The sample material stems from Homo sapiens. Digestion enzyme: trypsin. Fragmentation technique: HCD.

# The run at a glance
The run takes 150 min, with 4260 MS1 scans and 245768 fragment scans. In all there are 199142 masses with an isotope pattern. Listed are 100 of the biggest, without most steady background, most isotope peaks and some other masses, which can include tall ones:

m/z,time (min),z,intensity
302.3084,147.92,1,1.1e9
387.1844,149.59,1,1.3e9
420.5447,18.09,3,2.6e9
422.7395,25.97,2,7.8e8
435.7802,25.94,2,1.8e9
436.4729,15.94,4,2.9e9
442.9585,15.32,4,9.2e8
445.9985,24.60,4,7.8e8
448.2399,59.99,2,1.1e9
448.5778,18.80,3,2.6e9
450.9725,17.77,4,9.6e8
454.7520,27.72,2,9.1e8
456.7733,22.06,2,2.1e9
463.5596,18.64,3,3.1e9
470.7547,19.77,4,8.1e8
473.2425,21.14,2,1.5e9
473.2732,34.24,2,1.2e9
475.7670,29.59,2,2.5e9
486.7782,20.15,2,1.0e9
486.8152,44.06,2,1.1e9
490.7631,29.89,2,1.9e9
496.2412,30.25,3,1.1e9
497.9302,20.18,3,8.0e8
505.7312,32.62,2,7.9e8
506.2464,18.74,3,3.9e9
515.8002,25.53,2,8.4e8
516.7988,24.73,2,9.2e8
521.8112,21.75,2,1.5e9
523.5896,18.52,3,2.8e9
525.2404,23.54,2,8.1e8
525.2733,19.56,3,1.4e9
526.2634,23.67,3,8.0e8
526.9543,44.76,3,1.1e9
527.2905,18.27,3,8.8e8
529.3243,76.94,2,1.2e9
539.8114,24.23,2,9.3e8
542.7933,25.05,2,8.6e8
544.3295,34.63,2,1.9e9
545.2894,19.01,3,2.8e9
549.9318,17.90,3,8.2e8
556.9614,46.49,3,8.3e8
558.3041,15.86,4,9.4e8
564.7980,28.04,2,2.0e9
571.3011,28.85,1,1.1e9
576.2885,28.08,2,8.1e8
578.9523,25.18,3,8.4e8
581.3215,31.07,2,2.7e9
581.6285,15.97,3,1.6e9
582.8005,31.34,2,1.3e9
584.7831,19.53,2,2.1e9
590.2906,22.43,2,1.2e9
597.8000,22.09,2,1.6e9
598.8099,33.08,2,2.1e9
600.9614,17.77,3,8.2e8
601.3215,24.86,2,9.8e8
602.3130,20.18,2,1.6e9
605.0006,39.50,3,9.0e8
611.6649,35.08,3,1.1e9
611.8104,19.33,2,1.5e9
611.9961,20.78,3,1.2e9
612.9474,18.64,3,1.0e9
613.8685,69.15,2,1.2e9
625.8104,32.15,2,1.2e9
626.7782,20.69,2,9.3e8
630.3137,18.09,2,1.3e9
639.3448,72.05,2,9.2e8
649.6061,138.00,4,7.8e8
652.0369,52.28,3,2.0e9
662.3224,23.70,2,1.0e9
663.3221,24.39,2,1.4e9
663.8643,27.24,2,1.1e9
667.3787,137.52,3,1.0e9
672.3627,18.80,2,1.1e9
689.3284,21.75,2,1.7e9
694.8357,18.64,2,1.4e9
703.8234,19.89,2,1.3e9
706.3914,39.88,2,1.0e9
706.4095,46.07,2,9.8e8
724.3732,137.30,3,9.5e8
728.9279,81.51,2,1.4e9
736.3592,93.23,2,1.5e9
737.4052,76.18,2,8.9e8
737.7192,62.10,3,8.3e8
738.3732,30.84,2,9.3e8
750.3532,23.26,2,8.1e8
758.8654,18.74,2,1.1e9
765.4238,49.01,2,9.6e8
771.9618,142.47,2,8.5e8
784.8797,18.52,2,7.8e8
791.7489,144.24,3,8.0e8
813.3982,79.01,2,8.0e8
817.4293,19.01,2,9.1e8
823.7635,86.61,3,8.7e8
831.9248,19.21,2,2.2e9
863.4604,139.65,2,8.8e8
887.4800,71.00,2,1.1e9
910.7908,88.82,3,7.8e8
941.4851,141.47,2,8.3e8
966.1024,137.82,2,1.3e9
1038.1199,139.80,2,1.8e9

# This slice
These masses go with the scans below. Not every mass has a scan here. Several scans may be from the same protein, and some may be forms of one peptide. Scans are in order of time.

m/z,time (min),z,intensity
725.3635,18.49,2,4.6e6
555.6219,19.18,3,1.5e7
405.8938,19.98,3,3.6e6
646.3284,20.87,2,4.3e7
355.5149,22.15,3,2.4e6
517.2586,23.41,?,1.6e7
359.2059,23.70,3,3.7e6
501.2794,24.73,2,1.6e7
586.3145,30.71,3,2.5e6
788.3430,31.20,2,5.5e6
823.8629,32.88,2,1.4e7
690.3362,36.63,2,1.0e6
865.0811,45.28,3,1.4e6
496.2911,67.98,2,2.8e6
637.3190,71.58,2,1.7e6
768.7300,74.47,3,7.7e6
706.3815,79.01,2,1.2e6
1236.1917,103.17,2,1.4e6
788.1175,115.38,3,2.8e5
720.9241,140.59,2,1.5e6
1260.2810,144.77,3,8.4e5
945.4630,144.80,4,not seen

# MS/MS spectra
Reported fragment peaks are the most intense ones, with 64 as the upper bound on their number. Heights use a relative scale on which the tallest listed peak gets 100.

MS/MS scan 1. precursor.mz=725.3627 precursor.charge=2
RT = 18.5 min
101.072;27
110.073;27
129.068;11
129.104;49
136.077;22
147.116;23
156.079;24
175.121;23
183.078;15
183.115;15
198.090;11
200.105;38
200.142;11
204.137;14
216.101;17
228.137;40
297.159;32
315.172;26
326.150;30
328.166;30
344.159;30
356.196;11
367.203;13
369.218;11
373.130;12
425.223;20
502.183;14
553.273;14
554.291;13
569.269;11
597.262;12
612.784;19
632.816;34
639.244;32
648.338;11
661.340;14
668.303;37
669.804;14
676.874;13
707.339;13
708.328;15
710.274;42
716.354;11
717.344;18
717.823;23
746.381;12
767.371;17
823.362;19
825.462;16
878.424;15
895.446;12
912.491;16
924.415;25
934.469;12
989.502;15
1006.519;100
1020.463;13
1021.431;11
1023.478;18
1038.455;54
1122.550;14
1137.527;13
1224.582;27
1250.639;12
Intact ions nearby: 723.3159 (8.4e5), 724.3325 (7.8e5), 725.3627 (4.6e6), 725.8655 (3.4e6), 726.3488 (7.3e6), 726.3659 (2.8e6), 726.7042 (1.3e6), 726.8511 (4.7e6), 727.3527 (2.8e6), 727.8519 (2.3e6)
Assigned peaks: 147.116 = y1+ +K; 204.137 = y2+ +G; 367.203 = y3+ +Y; 597.262 = y5+ +DD; 668.303 = y6+ +A; 767.371 = y7+ +V; 1023.478 = y9+ +QQ; 1122.550 = y10+ +V; 1250.639 = y11+ +Q; 200.105 = b2+ +AQ; 328.166 = b3+ +Q; 129.104 = y1-H2O+; 553.273 = y10-NH3++; 183.078 = b2-NH3+; 716.354 = p-H2O++; 101.072 = imm. Q; 136.077 = imm. Y
Peptide call: AQQVQQVADDYGK
Probability correct: 99%
Could also be: n/a

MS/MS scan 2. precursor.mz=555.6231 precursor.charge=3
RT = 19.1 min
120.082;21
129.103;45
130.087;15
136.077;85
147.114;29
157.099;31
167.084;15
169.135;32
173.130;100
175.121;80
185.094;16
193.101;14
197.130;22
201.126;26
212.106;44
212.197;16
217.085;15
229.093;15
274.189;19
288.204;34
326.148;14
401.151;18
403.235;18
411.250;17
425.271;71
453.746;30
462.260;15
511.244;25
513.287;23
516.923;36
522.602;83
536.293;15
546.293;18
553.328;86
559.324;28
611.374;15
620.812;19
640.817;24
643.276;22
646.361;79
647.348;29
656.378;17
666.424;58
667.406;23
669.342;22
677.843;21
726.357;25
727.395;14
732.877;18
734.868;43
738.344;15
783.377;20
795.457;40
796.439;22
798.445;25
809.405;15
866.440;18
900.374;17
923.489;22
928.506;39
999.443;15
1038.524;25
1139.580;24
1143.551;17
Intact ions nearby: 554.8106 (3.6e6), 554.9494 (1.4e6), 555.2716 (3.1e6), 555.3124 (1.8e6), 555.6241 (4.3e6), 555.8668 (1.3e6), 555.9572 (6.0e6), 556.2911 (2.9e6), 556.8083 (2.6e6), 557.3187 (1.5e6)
Assigned peaks: 175.121 = y1+ +R; 288.204 = y2+ +I; 425.271 = y3+ +H; 553.328 = y4+ +Q; 795.457 = y6+ +EL; 923.489 = y7+ +Q; 462.260 = y7++; 1038.524 = y8+ +D; 1139.580 = y9+ +T; 620.812 = y10++ +T; 677.843 = y11++ +N; 734.868 = y12++ +N; 783.377 = y13++ +P; 197.130 = b2+ +VP; 999.443 = b9+; 536.293 = y4-NH3+; 453.746 = y7-NH3++; 669.342 = y11-NH3++; 726.357 = y12-NH3++; 169.135 = a2+; 326.148 = internal-PNN; 643.276 = internal-PNNTTD
Peptide call: VPNNTTDQELQHIR
Probability correct: 99%
Could also be: n/a

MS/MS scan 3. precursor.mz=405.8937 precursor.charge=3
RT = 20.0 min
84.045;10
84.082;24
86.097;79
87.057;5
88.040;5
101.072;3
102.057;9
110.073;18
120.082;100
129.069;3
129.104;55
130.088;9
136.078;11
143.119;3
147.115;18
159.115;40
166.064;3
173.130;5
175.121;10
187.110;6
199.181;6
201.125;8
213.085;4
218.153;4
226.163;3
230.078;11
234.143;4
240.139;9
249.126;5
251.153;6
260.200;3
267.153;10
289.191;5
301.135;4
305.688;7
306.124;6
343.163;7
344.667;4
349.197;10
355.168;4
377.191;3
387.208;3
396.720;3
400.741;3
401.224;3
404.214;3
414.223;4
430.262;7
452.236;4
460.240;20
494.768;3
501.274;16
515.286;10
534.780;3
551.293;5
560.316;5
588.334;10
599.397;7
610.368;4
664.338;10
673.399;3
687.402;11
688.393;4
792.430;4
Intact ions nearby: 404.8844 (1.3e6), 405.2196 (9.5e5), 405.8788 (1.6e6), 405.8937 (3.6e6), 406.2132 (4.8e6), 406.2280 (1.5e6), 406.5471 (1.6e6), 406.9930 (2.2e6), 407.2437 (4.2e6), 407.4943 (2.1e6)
Assigned peaks: 175.121 = y1+ +R; 460.240 = y4+ +PGM; 588.334 = y5+ +K; 687.402 = y6+ +V; 400.741 = y7++ +I; 515.286 = y9++ +ND; 187.110 = b2+ +SV; 159.115 = a2+; 343.163 = internal-NDI; 414.223 = internal-KPGM; 84.082 = imm. K-NH3; 86.097 = imm. L/I; 87.057 = imm. N; 88.040 = imm. D
Peptide call: SVNDIVKPGMR
Probability correct: 80%
Could also be: n/a

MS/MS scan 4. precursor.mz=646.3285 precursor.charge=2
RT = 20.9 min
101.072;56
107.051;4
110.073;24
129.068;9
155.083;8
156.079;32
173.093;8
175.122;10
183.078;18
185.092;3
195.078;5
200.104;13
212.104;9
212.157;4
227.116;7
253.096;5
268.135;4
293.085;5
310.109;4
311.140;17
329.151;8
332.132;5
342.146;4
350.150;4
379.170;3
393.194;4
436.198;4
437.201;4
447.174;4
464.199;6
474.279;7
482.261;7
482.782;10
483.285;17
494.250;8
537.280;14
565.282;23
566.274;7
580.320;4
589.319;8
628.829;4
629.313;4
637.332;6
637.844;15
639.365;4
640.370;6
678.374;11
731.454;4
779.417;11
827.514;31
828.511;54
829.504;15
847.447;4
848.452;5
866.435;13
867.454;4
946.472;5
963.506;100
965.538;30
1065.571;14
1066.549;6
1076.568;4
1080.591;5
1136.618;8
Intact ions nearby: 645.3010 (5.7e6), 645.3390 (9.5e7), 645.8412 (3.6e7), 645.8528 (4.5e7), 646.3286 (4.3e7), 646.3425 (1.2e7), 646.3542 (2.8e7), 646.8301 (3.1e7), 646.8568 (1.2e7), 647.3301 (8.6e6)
Assigned peaks: 175.122 = y1+ +R; 393.194 = y3+ +SM; 494.250 = y4+ +T; 565.282 = y5+ +A; 678.374 = y6+ +I; 779.417 = y7+ +T; 866.435 = y8+ +S; 963.506 = y9+ +P; 482.261 = y9++; 329.151 = b3+ +EAQ; 848.452 = y8-H2O+; 946.472 = y9-NH3+; 537.280 = y10-H2O++; 183.078 = b2-H2O+; 311.140 = b3-H2O+; 173.093 = a2+; 637.332 = p-H2O++; 101.072 = imm. Q
Peptide call: EAQPSTIATSMR
Probability correct: 99%
Could also be: n/a

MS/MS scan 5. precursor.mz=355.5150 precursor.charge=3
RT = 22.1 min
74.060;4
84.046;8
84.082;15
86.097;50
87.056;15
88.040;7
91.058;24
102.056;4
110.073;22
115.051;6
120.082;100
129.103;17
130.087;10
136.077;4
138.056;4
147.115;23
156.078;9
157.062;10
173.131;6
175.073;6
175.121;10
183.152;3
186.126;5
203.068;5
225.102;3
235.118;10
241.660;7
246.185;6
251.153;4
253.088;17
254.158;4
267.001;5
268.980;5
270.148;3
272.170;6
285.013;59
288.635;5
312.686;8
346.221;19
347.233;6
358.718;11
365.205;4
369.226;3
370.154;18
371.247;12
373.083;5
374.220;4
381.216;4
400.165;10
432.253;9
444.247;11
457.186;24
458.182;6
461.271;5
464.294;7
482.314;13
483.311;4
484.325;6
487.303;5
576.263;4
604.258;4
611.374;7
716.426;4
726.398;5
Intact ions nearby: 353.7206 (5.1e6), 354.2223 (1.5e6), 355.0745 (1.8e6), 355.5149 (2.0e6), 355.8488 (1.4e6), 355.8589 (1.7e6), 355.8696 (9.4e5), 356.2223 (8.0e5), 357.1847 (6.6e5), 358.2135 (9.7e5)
Assigned peaks: 147.115 = y1+ +K; 74.060 = y1++; 246.185 = y2+ +V; 347.233 = y3+ +T; 461.271 = y4+ +N; 400.165 = b3+ +DHF; 457.186 = b4+ +G; 604.258 = b5+ +F; 129.103 = y1-H2O+; 130.087 = y1-NH3+; 444.247 = y4-NH3+; 88.040 = a1+; 225.102 = a2+; 576.263 = a5+; 84.082 = imm. K-NH3; 87.056 = imm. N; 110.073 = imm. H; 120.082 = imm. F
Peptide call: DHFGFNTVK
Probability correct: 99%
Could also be: n/a

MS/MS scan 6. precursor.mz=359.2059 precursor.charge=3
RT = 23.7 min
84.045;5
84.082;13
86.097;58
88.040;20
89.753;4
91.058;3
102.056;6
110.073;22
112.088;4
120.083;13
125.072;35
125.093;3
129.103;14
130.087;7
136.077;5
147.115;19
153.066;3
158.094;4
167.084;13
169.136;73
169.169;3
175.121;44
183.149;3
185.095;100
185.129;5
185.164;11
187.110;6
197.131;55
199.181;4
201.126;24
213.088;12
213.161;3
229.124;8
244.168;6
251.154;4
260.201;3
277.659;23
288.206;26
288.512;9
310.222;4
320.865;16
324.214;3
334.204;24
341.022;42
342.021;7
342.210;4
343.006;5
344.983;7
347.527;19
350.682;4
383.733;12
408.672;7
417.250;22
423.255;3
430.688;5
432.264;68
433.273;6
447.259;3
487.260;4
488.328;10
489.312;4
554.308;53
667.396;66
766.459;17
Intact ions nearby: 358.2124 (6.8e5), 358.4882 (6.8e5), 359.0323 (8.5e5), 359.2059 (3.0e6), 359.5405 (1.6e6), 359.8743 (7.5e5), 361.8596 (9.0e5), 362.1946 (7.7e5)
Assigned peaks: 175.121 = y1+ +R; 288.206 = y2+ +L; 417.250 = y3+ +E; 554.308 = y4+ +H; 277.659 = y4++; 667.396 = y5+ +I; 334.204 = y5++; 766.459 = y6+ +V; 383.733 = y6++; 432.264 = y7++ +P; 288.512 = y7+++; 320.865 = y8+++ +P; 213.088 = b2+ +DP; 158.094 = y1-NH3+; 423.255 = y7-H2O++; 88.040 = a1+; 185.095 = a2+; 169.136 = internal-PV-CO; 197.131 = internal-PV; 213.161 = internal-VI; 251.154 = internal-IH; 84.045 = imm. E-H2O; 86.097 = imm. L/I; 102.056 = imm. E; 110.073 = imm. H; 112.088 = imm. R-NH3
Peptide call: DPPVIHELR
Probability correct: 99%
Could also be: n/a

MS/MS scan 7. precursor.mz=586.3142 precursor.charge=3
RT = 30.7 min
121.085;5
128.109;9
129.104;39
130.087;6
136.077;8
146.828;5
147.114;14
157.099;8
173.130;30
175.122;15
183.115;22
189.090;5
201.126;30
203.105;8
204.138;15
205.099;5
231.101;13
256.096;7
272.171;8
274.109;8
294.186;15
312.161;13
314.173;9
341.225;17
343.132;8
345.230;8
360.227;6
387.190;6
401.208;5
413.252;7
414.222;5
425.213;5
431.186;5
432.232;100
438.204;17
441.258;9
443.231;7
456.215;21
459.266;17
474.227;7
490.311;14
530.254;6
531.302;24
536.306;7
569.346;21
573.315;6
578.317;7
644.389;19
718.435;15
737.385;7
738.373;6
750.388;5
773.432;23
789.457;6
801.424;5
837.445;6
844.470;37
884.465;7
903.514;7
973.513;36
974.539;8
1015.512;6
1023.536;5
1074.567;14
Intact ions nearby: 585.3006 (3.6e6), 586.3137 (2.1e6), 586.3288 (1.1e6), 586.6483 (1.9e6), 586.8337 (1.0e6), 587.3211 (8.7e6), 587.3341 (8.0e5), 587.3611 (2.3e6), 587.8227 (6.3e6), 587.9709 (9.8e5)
Assigned peaks: 147.114 = y1+ +K; 204.138 = y2+ +G; 884.465 = y8+; 1015.512 = y9+ +M; 750.388 = y14++; 157.099 = b2+ +GV; 130.087 = y1-NH3+; 443.231 = y4-NH3+; 129.104 = a2+
Peptide call: GVTSAVNIMHSSLQQGK
Probability correct: 90%
Could also be: n/a

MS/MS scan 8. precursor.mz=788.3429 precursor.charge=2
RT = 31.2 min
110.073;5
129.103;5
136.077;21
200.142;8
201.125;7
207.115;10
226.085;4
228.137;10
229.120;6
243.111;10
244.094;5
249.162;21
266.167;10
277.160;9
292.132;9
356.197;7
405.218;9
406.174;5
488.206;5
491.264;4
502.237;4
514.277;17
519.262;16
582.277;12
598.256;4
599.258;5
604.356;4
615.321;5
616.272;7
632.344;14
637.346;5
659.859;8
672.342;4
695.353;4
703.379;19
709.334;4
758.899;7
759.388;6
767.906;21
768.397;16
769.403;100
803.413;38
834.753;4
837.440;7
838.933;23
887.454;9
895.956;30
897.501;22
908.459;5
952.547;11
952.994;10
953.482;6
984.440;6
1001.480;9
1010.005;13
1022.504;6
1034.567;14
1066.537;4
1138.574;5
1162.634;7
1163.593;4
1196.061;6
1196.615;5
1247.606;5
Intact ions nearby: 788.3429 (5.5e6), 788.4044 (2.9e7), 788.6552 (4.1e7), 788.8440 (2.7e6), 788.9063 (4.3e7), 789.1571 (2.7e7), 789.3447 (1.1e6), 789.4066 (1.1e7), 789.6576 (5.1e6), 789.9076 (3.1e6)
Assigned peaks: 582.277 = y5+; 695.353 = y6+ +I; 984.440 = y8+ +C[+57.0215]E; 129.103 = y1-H2O+; 200.142 = y2-H2O+; 201.125 = y2-NH3+; 598.256 = y10-NH3++; 207.115 = a2+
Peptide call: SFENNC[+57.0215]EIGC[+57.0215]FAK
Probability correct: 70%
Could also be: n/a

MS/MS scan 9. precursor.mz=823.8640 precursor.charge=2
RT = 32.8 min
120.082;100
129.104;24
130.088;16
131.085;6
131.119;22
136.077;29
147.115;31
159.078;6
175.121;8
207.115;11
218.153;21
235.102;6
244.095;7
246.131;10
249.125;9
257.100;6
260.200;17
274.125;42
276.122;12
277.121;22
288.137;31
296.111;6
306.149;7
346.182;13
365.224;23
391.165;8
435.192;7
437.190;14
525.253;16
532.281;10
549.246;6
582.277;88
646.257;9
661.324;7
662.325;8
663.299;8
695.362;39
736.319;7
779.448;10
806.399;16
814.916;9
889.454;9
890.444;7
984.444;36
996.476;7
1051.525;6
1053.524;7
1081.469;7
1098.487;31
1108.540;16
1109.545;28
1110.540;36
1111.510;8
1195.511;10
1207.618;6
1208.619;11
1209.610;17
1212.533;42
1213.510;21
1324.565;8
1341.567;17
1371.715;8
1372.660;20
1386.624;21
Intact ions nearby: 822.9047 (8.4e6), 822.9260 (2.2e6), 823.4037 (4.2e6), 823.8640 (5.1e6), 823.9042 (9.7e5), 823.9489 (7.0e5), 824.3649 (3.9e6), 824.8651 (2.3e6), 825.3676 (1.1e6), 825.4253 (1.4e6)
Assigned peaks: 147.115 = y1+ +K; 218.153 = y2+ +A; 365.224 = y3+ +F; 525.253 = y4+ +C[+57.0215]; 582.277 = y5+ +G; 695.362 = y6+ +I; 984.444 = y8+ +C[+57.0215]E; 1098.487 = y9+ +N; 1212.533 = y10+ +N; 1341.567 = y11+ +E; 159.078 = b2+ +AS; 306.149 = b3+ +F; 435.192 = b4+ +E; 549.246 = b5+ +N; 129.104 = y1-H2O+; 130.088 = y1-NH3+; 806.399 = y7-H2O+; 1081.469 = y9-NH3+; 1195.511 = y10-NH3+; 1324.565 = y11-NH3+; 736.319 = y12-NH3++; 288.137 = b3-H2O+; 646.257 = b6-NH3+; 131.085 = a2+; 244.095 = internal-EN; 249.125 = internal-FE-CO; 277.121 = internal-FE; 391.165 = internal-FEN; 120.082 = imm. F
Peptide call: ASFENNC[+57.0215]EIGC[+57.0215]FAK
Probability correct: 99%
Could also be: n/a
Likely also present: LC[+57.0215]YVGYNIEQEQK (2+, m/z 822.40): 274.125 = b2+; 437.190 = b3+; 532.281 = y4+; 661.324 = y5+; 1051.525 = y8+; 1108.540 = y9+

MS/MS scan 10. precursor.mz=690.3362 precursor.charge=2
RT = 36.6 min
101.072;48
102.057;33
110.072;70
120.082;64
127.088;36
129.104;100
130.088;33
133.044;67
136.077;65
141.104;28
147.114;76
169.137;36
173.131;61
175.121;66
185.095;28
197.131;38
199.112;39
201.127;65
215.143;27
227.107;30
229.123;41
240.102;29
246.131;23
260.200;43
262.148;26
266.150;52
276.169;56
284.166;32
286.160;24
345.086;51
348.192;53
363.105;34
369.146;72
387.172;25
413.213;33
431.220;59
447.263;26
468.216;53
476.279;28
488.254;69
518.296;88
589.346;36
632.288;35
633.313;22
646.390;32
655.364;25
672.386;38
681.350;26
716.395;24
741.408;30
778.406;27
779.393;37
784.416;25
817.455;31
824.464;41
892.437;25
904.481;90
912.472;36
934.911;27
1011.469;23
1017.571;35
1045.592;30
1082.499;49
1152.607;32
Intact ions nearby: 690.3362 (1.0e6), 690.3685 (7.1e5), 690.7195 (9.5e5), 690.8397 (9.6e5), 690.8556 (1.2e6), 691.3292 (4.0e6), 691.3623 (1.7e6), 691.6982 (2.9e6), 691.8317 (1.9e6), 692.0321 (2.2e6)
Assigned peaks: 147.114 = y1+ +K; 348.192 = y3+ +SN; 447.263 = y4+ +V; 518.296 = y5+ +A; 589.346 = y6+ +A; 817.455 = y8+ +DL; 904.481 = y9+ +S; 1017.571 = y10+ +L; 363.105 = b3+ +DSC[+57.0215]; 129.104 = y1-H2O+; 130.088 = y1-NH3+; 345.086 = b3-H2O+; 133.044 = imm. C(cam)
Peptide call: DSC[+57.0215]LSDLAAVSNK
Probability correct: 99%
Could also be: n/a

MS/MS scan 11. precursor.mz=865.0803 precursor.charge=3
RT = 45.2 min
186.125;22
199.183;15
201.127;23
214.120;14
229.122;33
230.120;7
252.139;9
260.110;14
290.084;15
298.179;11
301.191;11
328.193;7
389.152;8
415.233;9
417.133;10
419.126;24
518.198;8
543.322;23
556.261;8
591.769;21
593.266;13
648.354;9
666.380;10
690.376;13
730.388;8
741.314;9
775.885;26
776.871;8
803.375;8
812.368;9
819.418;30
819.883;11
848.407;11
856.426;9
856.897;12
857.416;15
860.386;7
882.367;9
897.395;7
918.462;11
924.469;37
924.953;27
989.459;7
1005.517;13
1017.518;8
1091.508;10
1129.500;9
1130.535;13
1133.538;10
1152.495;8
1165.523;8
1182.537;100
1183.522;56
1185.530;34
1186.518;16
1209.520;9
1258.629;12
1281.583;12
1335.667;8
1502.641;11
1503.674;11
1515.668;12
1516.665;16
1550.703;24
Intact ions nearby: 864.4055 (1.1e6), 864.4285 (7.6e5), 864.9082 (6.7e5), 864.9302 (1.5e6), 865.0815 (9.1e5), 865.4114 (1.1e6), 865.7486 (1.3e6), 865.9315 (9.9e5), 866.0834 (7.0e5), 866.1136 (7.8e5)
Assigned peaks: 301.191 = y3+ +PGK; 415.233 = y4+ +N; 897.395 = y8+; 1182.537 = y11+ +PGM; 591.769 = y11++; 1281.583 = y12+ +V; 1550.703 = y15+ +PAT; 775.885 = y15++; 924.469 = y18++ +PLS; 1133.538 = y21++ +C[+57.0215]EE; 229.122 = b2+ +EV; 328.193 = b3+ +V; 186.125 = y2-H2O+; 1165.523 = y11-NH3+; 1186.518 = b22-H2O++; 201.127 = a2+; 298.179 = internal-PLS; 389.152 = internal-VC[+57.0215]E; 419.126 = internal-C[+57.0215]EE; 518.198 = internal-VC[+57.0215]EE
Peptide call: EVVC[+57.0215]EEPLSPATVPGMHTEDNPGK
Probability correct: 90%
Could also be: n/a

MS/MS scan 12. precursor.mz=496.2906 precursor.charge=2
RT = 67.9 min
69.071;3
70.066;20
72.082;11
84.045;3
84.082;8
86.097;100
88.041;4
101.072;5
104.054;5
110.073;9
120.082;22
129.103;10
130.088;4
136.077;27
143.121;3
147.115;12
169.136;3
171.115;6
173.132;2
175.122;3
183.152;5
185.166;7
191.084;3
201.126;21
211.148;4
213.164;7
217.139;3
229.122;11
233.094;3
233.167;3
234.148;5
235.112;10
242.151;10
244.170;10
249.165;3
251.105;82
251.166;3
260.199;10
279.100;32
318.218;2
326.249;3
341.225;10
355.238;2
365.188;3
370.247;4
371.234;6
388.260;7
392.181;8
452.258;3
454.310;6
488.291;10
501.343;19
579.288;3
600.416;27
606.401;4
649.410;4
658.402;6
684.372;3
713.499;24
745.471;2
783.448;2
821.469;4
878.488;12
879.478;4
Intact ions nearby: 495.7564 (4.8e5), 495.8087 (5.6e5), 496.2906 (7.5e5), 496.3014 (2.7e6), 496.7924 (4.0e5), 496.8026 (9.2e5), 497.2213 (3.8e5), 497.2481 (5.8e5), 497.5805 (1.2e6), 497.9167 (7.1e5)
Assigned peaks: 147.115 = y1+ +K; 244.170 = y2+ +P; 488.291 = y4+ +PF; 658.402 = y6+ +GL; 821.469 = y7+ +Y; 878.488 = y8+ +G; 171.115 = b2+ +IG; 129.103 = y1-H2O+; 130.088 = y1-NH3+; 143.121 = a2+; 70.066 = imm. P; 84.082 = imm. K-NH3; 86.097 = imm. L/I; 120.082 = imm. F; 136.077 = imm. Y
Peptide call: IGYGLPFPK
Probability correct: 85%
Could also be: n/a

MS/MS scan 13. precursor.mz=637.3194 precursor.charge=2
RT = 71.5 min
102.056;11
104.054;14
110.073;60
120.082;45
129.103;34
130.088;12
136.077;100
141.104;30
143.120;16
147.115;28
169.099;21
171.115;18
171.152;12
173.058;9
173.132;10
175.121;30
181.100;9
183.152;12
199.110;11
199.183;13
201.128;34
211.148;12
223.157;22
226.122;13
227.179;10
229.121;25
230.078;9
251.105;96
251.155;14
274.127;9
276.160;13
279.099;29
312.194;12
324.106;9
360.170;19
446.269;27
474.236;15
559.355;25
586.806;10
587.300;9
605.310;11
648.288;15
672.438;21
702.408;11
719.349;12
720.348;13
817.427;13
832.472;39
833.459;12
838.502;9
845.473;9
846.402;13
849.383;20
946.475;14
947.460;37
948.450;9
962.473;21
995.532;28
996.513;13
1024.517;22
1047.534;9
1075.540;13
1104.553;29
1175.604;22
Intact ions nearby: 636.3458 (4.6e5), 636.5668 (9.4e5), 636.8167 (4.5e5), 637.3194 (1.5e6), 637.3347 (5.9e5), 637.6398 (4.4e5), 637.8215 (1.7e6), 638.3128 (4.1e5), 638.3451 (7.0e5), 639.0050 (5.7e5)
Assigned peaks: 147.115 = y1+ +K; 276.160 = y2+ +E; 446.269 = y4+ +GI; 559.355 = y5+ +L; 672.438 = y6+ +I; 832.472 = y7+ +C[+57.0215]; 995.532 = y8+ +Y; 279.099 = b2+ +DY; 129.103 = y1-H2O+; 130.088 = y1-NH3+; 251.105 = a2+; 102.056 = imm. E; 136.077 = imm. Y
Peptide call: DYYC[+57.0215]ILGIEK
Probability correct: 99%
Could also be: n/a

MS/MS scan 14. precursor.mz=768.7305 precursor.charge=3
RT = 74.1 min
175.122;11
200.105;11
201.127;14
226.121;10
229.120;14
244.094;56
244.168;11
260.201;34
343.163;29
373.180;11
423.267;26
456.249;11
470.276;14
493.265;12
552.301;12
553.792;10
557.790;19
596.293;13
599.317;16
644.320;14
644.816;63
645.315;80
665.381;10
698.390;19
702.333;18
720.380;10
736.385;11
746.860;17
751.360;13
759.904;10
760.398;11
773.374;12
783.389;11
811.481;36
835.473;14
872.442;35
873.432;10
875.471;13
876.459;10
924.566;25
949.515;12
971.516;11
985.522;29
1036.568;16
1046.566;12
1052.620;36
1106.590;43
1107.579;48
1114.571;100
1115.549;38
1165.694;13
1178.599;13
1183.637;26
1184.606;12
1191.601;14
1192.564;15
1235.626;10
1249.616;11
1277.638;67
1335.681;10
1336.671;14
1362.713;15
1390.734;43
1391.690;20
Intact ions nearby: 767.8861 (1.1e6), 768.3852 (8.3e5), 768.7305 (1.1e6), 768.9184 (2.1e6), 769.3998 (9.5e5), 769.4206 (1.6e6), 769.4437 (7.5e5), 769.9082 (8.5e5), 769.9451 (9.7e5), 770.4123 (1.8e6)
Assigned peaks: 244.168 = y2+ +PK; 835.473 = y8+; 949.515 = y9+ +N; 1036.568 = y10+ +S; 1183.637 = y11+ +F; 244.094 = b2+ +DQ; 343.163 = b3+ +V; 456.249 = b4+ +L
Peptide call: DQVLVGSYC[+57.0215]VFSNQGGLVHPK
Probability correct: 90%
Could also be: n/a

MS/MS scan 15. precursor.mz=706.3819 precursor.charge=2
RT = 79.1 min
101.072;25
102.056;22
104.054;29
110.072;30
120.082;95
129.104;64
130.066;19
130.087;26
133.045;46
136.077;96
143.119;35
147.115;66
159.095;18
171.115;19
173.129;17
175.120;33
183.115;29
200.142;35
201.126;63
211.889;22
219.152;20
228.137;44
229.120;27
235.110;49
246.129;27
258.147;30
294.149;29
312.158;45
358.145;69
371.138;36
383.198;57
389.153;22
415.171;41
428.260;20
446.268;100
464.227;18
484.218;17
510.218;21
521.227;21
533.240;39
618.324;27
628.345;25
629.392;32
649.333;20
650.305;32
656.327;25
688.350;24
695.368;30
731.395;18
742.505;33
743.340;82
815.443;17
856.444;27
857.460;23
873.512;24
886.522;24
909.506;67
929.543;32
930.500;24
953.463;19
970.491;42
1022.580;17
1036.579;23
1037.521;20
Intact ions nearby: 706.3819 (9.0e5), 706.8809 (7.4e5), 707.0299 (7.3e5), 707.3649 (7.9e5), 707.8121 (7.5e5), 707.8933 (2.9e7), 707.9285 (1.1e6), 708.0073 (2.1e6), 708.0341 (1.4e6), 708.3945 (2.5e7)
Assigned peaks: 147.115 = y1+ +K; 695.368 = y6+; 909.506 = y8+ +TI; 1022.580 = y9+ +I; 229.120 = b2+ +EV; 389.153 = b3+ +C[+57.0215]; 129.104 = y1-H2O+; 130.087 = y1-NH3+; 371.138 = b3-H2O+; 484.218 = b4-H2O+; 102.056 = a1+; 201.126 = a2+; 120.082 = imm. F; 133.045 = imm. C(cam)
Peptide call: EVC[+57.0215]ITIFNSSIK picked at isotope +1
Probability correct: 75%
Could also be: n/a

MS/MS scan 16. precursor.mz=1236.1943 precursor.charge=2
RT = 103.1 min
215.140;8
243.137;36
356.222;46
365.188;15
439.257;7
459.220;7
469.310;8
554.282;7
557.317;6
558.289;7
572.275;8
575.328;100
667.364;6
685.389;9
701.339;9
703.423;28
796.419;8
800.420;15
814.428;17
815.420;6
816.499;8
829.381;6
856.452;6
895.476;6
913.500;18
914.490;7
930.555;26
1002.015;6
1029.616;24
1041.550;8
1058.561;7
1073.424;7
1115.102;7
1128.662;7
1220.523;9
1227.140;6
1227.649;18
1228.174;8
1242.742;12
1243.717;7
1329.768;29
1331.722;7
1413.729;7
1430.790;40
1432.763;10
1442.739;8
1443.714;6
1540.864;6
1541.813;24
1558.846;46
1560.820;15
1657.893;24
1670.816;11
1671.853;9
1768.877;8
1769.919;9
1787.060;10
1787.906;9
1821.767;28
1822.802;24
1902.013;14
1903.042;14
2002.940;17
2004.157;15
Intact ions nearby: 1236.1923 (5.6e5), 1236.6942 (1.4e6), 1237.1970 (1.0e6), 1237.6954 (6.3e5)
Assigned peaks: 1558.846 = y14+; 243.137 = b2+ +LE; 685.389 = b7+; 1041.550 = b11+; 1413.729 = b14+ +GWE; 1541.813 = b15+ +K; 895.476 = b10-NH3+; 215.140 = a2+; 1227.140 = p-NH3++; 1227.649 = p-NH3++ M+1
Peptide call: LEAATKALGGEGWEKLSLVPSSAR picked at isotope +1
Probability correct: 30%
Could also be: n/a

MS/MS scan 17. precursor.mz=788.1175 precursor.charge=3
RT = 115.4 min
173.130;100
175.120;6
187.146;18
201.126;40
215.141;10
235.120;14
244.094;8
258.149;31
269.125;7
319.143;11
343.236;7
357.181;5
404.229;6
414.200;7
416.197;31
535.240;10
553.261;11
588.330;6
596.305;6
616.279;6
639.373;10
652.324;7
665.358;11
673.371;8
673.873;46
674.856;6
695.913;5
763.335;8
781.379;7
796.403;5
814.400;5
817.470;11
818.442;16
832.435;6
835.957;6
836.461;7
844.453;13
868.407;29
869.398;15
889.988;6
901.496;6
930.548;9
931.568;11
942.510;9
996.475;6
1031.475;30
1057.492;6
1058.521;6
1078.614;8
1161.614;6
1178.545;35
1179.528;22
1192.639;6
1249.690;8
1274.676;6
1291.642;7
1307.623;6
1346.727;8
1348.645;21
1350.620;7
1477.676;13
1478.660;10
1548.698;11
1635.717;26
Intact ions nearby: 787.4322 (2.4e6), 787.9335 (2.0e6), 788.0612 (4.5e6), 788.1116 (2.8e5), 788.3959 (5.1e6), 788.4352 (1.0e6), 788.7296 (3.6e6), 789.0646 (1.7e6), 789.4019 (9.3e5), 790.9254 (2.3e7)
Assigned peaks: none made
Peptide call: unknown

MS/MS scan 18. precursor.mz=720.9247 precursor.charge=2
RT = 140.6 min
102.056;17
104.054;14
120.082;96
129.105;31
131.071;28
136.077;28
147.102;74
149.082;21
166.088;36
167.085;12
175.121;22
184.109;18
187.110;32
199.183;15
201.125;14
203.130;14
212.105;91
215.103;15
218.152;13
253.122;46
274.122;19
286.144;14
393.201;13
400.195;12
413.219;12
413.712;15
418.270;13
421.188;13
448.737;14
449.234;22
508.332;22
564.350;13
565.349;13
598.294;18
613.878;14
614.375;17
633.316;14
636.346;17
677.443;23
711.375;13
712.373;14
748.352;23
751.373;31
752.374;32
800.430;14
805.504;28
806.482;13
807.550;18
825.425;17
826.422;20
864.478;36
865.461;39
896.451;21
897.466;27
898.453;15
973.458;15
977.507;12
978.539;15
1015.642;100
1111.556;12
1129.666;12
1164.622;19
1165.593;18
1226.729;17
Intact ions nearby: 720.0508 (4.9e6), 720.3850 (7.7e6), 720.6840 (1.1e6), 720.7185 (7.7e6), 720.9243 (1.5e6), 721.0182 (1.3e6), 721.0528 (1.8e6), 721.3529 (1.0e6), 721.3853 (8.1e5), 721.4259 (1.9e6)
Assigned peaks: 175.121 = y1+ +R; 564.350 = y4+ +LYI; 677.443 = y5+ +I; 805.504 = y6+ +Q; 1015.642 = y8+ +PL; 508.332 = y8++; 1129.666 = y9+ +N; 565.349 = y9++; 1226.729 = y10+ +P; 613.878 = y10++; 215.103 = b2+ +DV; 636.346 = b6+; 187.110 = a2+; 136.077 = imm. Y; 614.375 = y10++ M+1
Peptide call: DVPNPLQILYIR
Probability correct: 99%
Could also be: n/a

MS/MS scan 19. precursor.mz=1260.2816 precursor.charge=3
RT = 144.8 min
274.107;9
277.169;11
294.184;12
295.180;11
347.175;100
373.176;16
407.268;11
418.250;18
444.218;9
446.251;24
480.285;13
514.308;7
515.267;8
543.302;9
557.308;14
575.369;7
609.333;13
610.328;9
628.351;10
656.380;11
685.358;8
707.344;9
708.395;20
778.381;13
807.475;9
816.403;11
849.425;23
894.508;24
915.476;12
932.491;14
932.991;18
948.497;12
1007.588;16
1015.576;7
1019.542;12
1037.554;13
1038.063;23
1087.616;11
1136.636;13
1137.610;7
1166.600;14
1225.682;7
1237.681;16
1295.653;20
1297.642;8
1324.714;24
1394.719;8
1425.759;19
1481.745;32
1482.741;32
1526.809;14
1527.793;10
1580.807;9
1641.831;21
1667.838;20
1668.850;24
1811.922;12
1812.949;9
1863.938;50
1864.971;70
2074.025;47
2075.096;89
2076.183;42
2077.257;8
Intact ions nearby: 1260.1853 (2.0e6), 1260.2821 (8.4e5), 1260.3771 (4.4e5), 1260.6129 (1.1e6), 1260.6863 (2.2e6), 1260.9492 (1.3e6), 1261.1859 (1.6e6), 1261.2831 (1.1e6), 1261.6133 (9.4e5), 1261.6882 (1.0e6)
Assigned peaks: 294.184 = y2+ +FK; 480.285 = y4+ +SV; 609.333 = y5+ +E; 708.395 = y6+ +V; 807.475 = y7+ +V; 894.508 = y8+ +S; 1007.588 = y9+ +L; 1136.636 = y10+ +E; 1237.681 = y11+ +T; 1324.714 = y12+ +S; 1425.759 = y13+ +T; 1526.809 = y14+ +T; 1641.831 = y15+ +D; 1811.922 = y17+ +GL; 274.107 = b3+ +GSE; 373.176 = b4+ +V; 557.308 = b6+ +IA; 685.358 = b8+ +AG; 816.403 = b9+ +M; 915.476 = b10+ +V; 610.328 = b7-H2O+
Peptide call: GSEVIAAGMVVNDWC[+57.0215]AFC[+57.0215]GLDTTSTELSVVESVFK
Probability correct: 98%
Could also be: n/a
Likely also present: AQFVPLPVSVSVEFAVAATDC[+57.0215]IAK (2+, m/z 1260.18): 347.175 = b3+; 543.302 = b5+; 656.380 = b6+; 707.344 = y6+; 778.381 = y7+; 849.425 = y8+; 948.497 = y9+; 1166.600 = y11+; 1394.719 = y13+; 1481.745 = y14+; 1580.807 = y15+; 1667.838 = y16+

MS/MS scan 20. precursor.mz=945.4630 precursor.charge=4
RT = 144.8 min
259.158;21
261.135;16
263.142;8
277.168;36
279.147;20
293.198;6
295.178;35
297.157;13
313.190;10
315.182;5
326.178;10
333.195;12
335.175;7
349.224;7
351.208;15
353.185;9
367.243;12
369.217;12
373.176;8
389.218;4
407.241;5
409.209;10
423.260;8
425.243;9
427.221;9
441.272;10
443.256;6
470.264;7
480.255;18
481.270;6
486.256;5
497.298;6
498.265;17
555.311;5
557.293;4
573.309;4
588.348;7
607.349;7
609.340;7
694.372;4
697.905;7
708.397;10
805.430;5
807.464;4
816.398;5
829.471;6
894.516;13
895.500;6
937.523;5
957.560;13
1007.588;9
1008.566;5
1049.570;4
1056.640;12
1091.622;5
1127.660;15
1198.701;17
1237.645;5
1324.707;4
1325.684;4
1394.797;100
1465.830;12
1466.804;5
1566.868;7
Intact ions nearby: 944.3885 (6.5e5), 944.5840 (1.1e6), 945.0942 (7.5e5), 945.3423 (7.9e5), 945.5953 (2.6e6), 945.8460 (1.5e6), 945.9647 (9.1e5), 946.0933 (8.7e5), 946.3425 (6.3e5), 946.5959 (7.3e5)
Same neutral mass as scan 19, in a different charge state and at about the same time. Recurring here: that scan's b4+, b9+, y6+, y7+, y8+, y9+ and y12+.
Assigned peaks: 708.397 = y6+; 807.464 = y7+ +V; 894.516 = y8+ +S; 1007.588 = y9+ +L; 1237.645 = y11+ +TE; 1324.707 = y12+ +S; 373.176 = b4+; 486.256 = b5+ +I; 557.293 = b6+ +A; 816.398 = b9+ +AGM
Peptide call: GSEVIAAGMVVNDWC[+57.0215]AFC[+57.0215]GLDTTSTELSVVESVFK
Probability correct: 90%
Could also be: n/a

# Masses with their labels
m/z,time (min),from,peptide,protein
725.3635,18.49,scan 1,AQQVQQVADDYGK,DDX17
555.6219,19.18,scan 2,VPNNTTDQELQHIR,EIF6
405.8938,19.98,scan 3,SVNDIVKPGMR (uncertain),"DNAJB4, if the peptide is right"
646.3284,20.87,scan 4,EAQPSTIATSMR,EIF6
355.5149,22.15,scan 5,DHFGFNTVK,PRCP
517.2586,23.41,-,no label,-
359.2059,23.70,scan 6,DPPVIHELR,DNAJB4
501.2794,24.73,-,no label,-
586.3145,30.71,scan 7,GVTSAVNIMHSSLQQGK,COG4
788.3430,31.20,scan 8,SFENNC[+57.0215]EIGC[+57.0215]FAK (uncertain),"EIF6, if the peptide is right"
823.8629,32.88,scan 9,ASFENNC[+57.0215]EIGC[+57.0215]FAK,EIF6
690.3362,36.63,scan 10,DSC[+57.0215]LSDLAAVSNK,COG4
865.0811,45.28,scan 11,EVVC[+57.0215]EEPLSPATVPGMHTEDNPGK,IFNGR1
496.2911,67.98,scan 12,IGYGLPFPK,DNAJB4
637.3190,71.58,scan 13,DYYC[+57.0215]ILGIEK,DNAJB4
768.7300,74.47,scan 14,DQVLVGSYC[+57.0215]VFSNQGGLVHPK,EIF6
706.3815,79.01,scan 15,EVC[+57.0215]ITIFNSSIK picked at isotope +1 (uncertain),"IFNGR1, if the peptide is right"
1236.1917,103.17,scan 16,LEAATKALGGEGWEKLSLVPSSAR picked at isotope +1 (only a guess),"FLAD1, if the peptide is right"
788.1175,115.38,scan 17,no label,-
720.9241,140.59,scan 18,DVPNPLQILYIR,FLAD1
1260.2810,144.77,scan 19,GSEVIAAGMVVNDWC[+57.0215]AFC[+57.0215]GLDTTSTELSVVESVFK,EIF6
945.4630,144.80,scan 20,GSEVIAAGMVVNDWC[+57.0215]AFC[+57.0215]GLDTTSTELSVVESVFK,EIF6

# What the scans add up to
- Scans 2, 4, 9, 14, 19 and 20: 5 peptides of Eukaryotic translation initiation factor 6 (EIF6, P56537). These scans cover residues 5-18, 72-85, 144-164, 189-223 and 226-237 of its 245 residues. Scan 8 may belong here too.
- Scans 6, 12 and 13: 3 peptides of DnaJ homolog subfamily B member 4 (DNAJB4, Q9UDY4). These scans cover residues 4-13, 157-165 and 294-302 of its 337 residues. Scan 3 may belong here too.
- Scans 7 and 10: 2 peptides of Conserved oligomeric Golgi complex subunit 4 (COG4, Q9H9E3). These scans cover residues 512-528 and 587-599 of its 785 residues.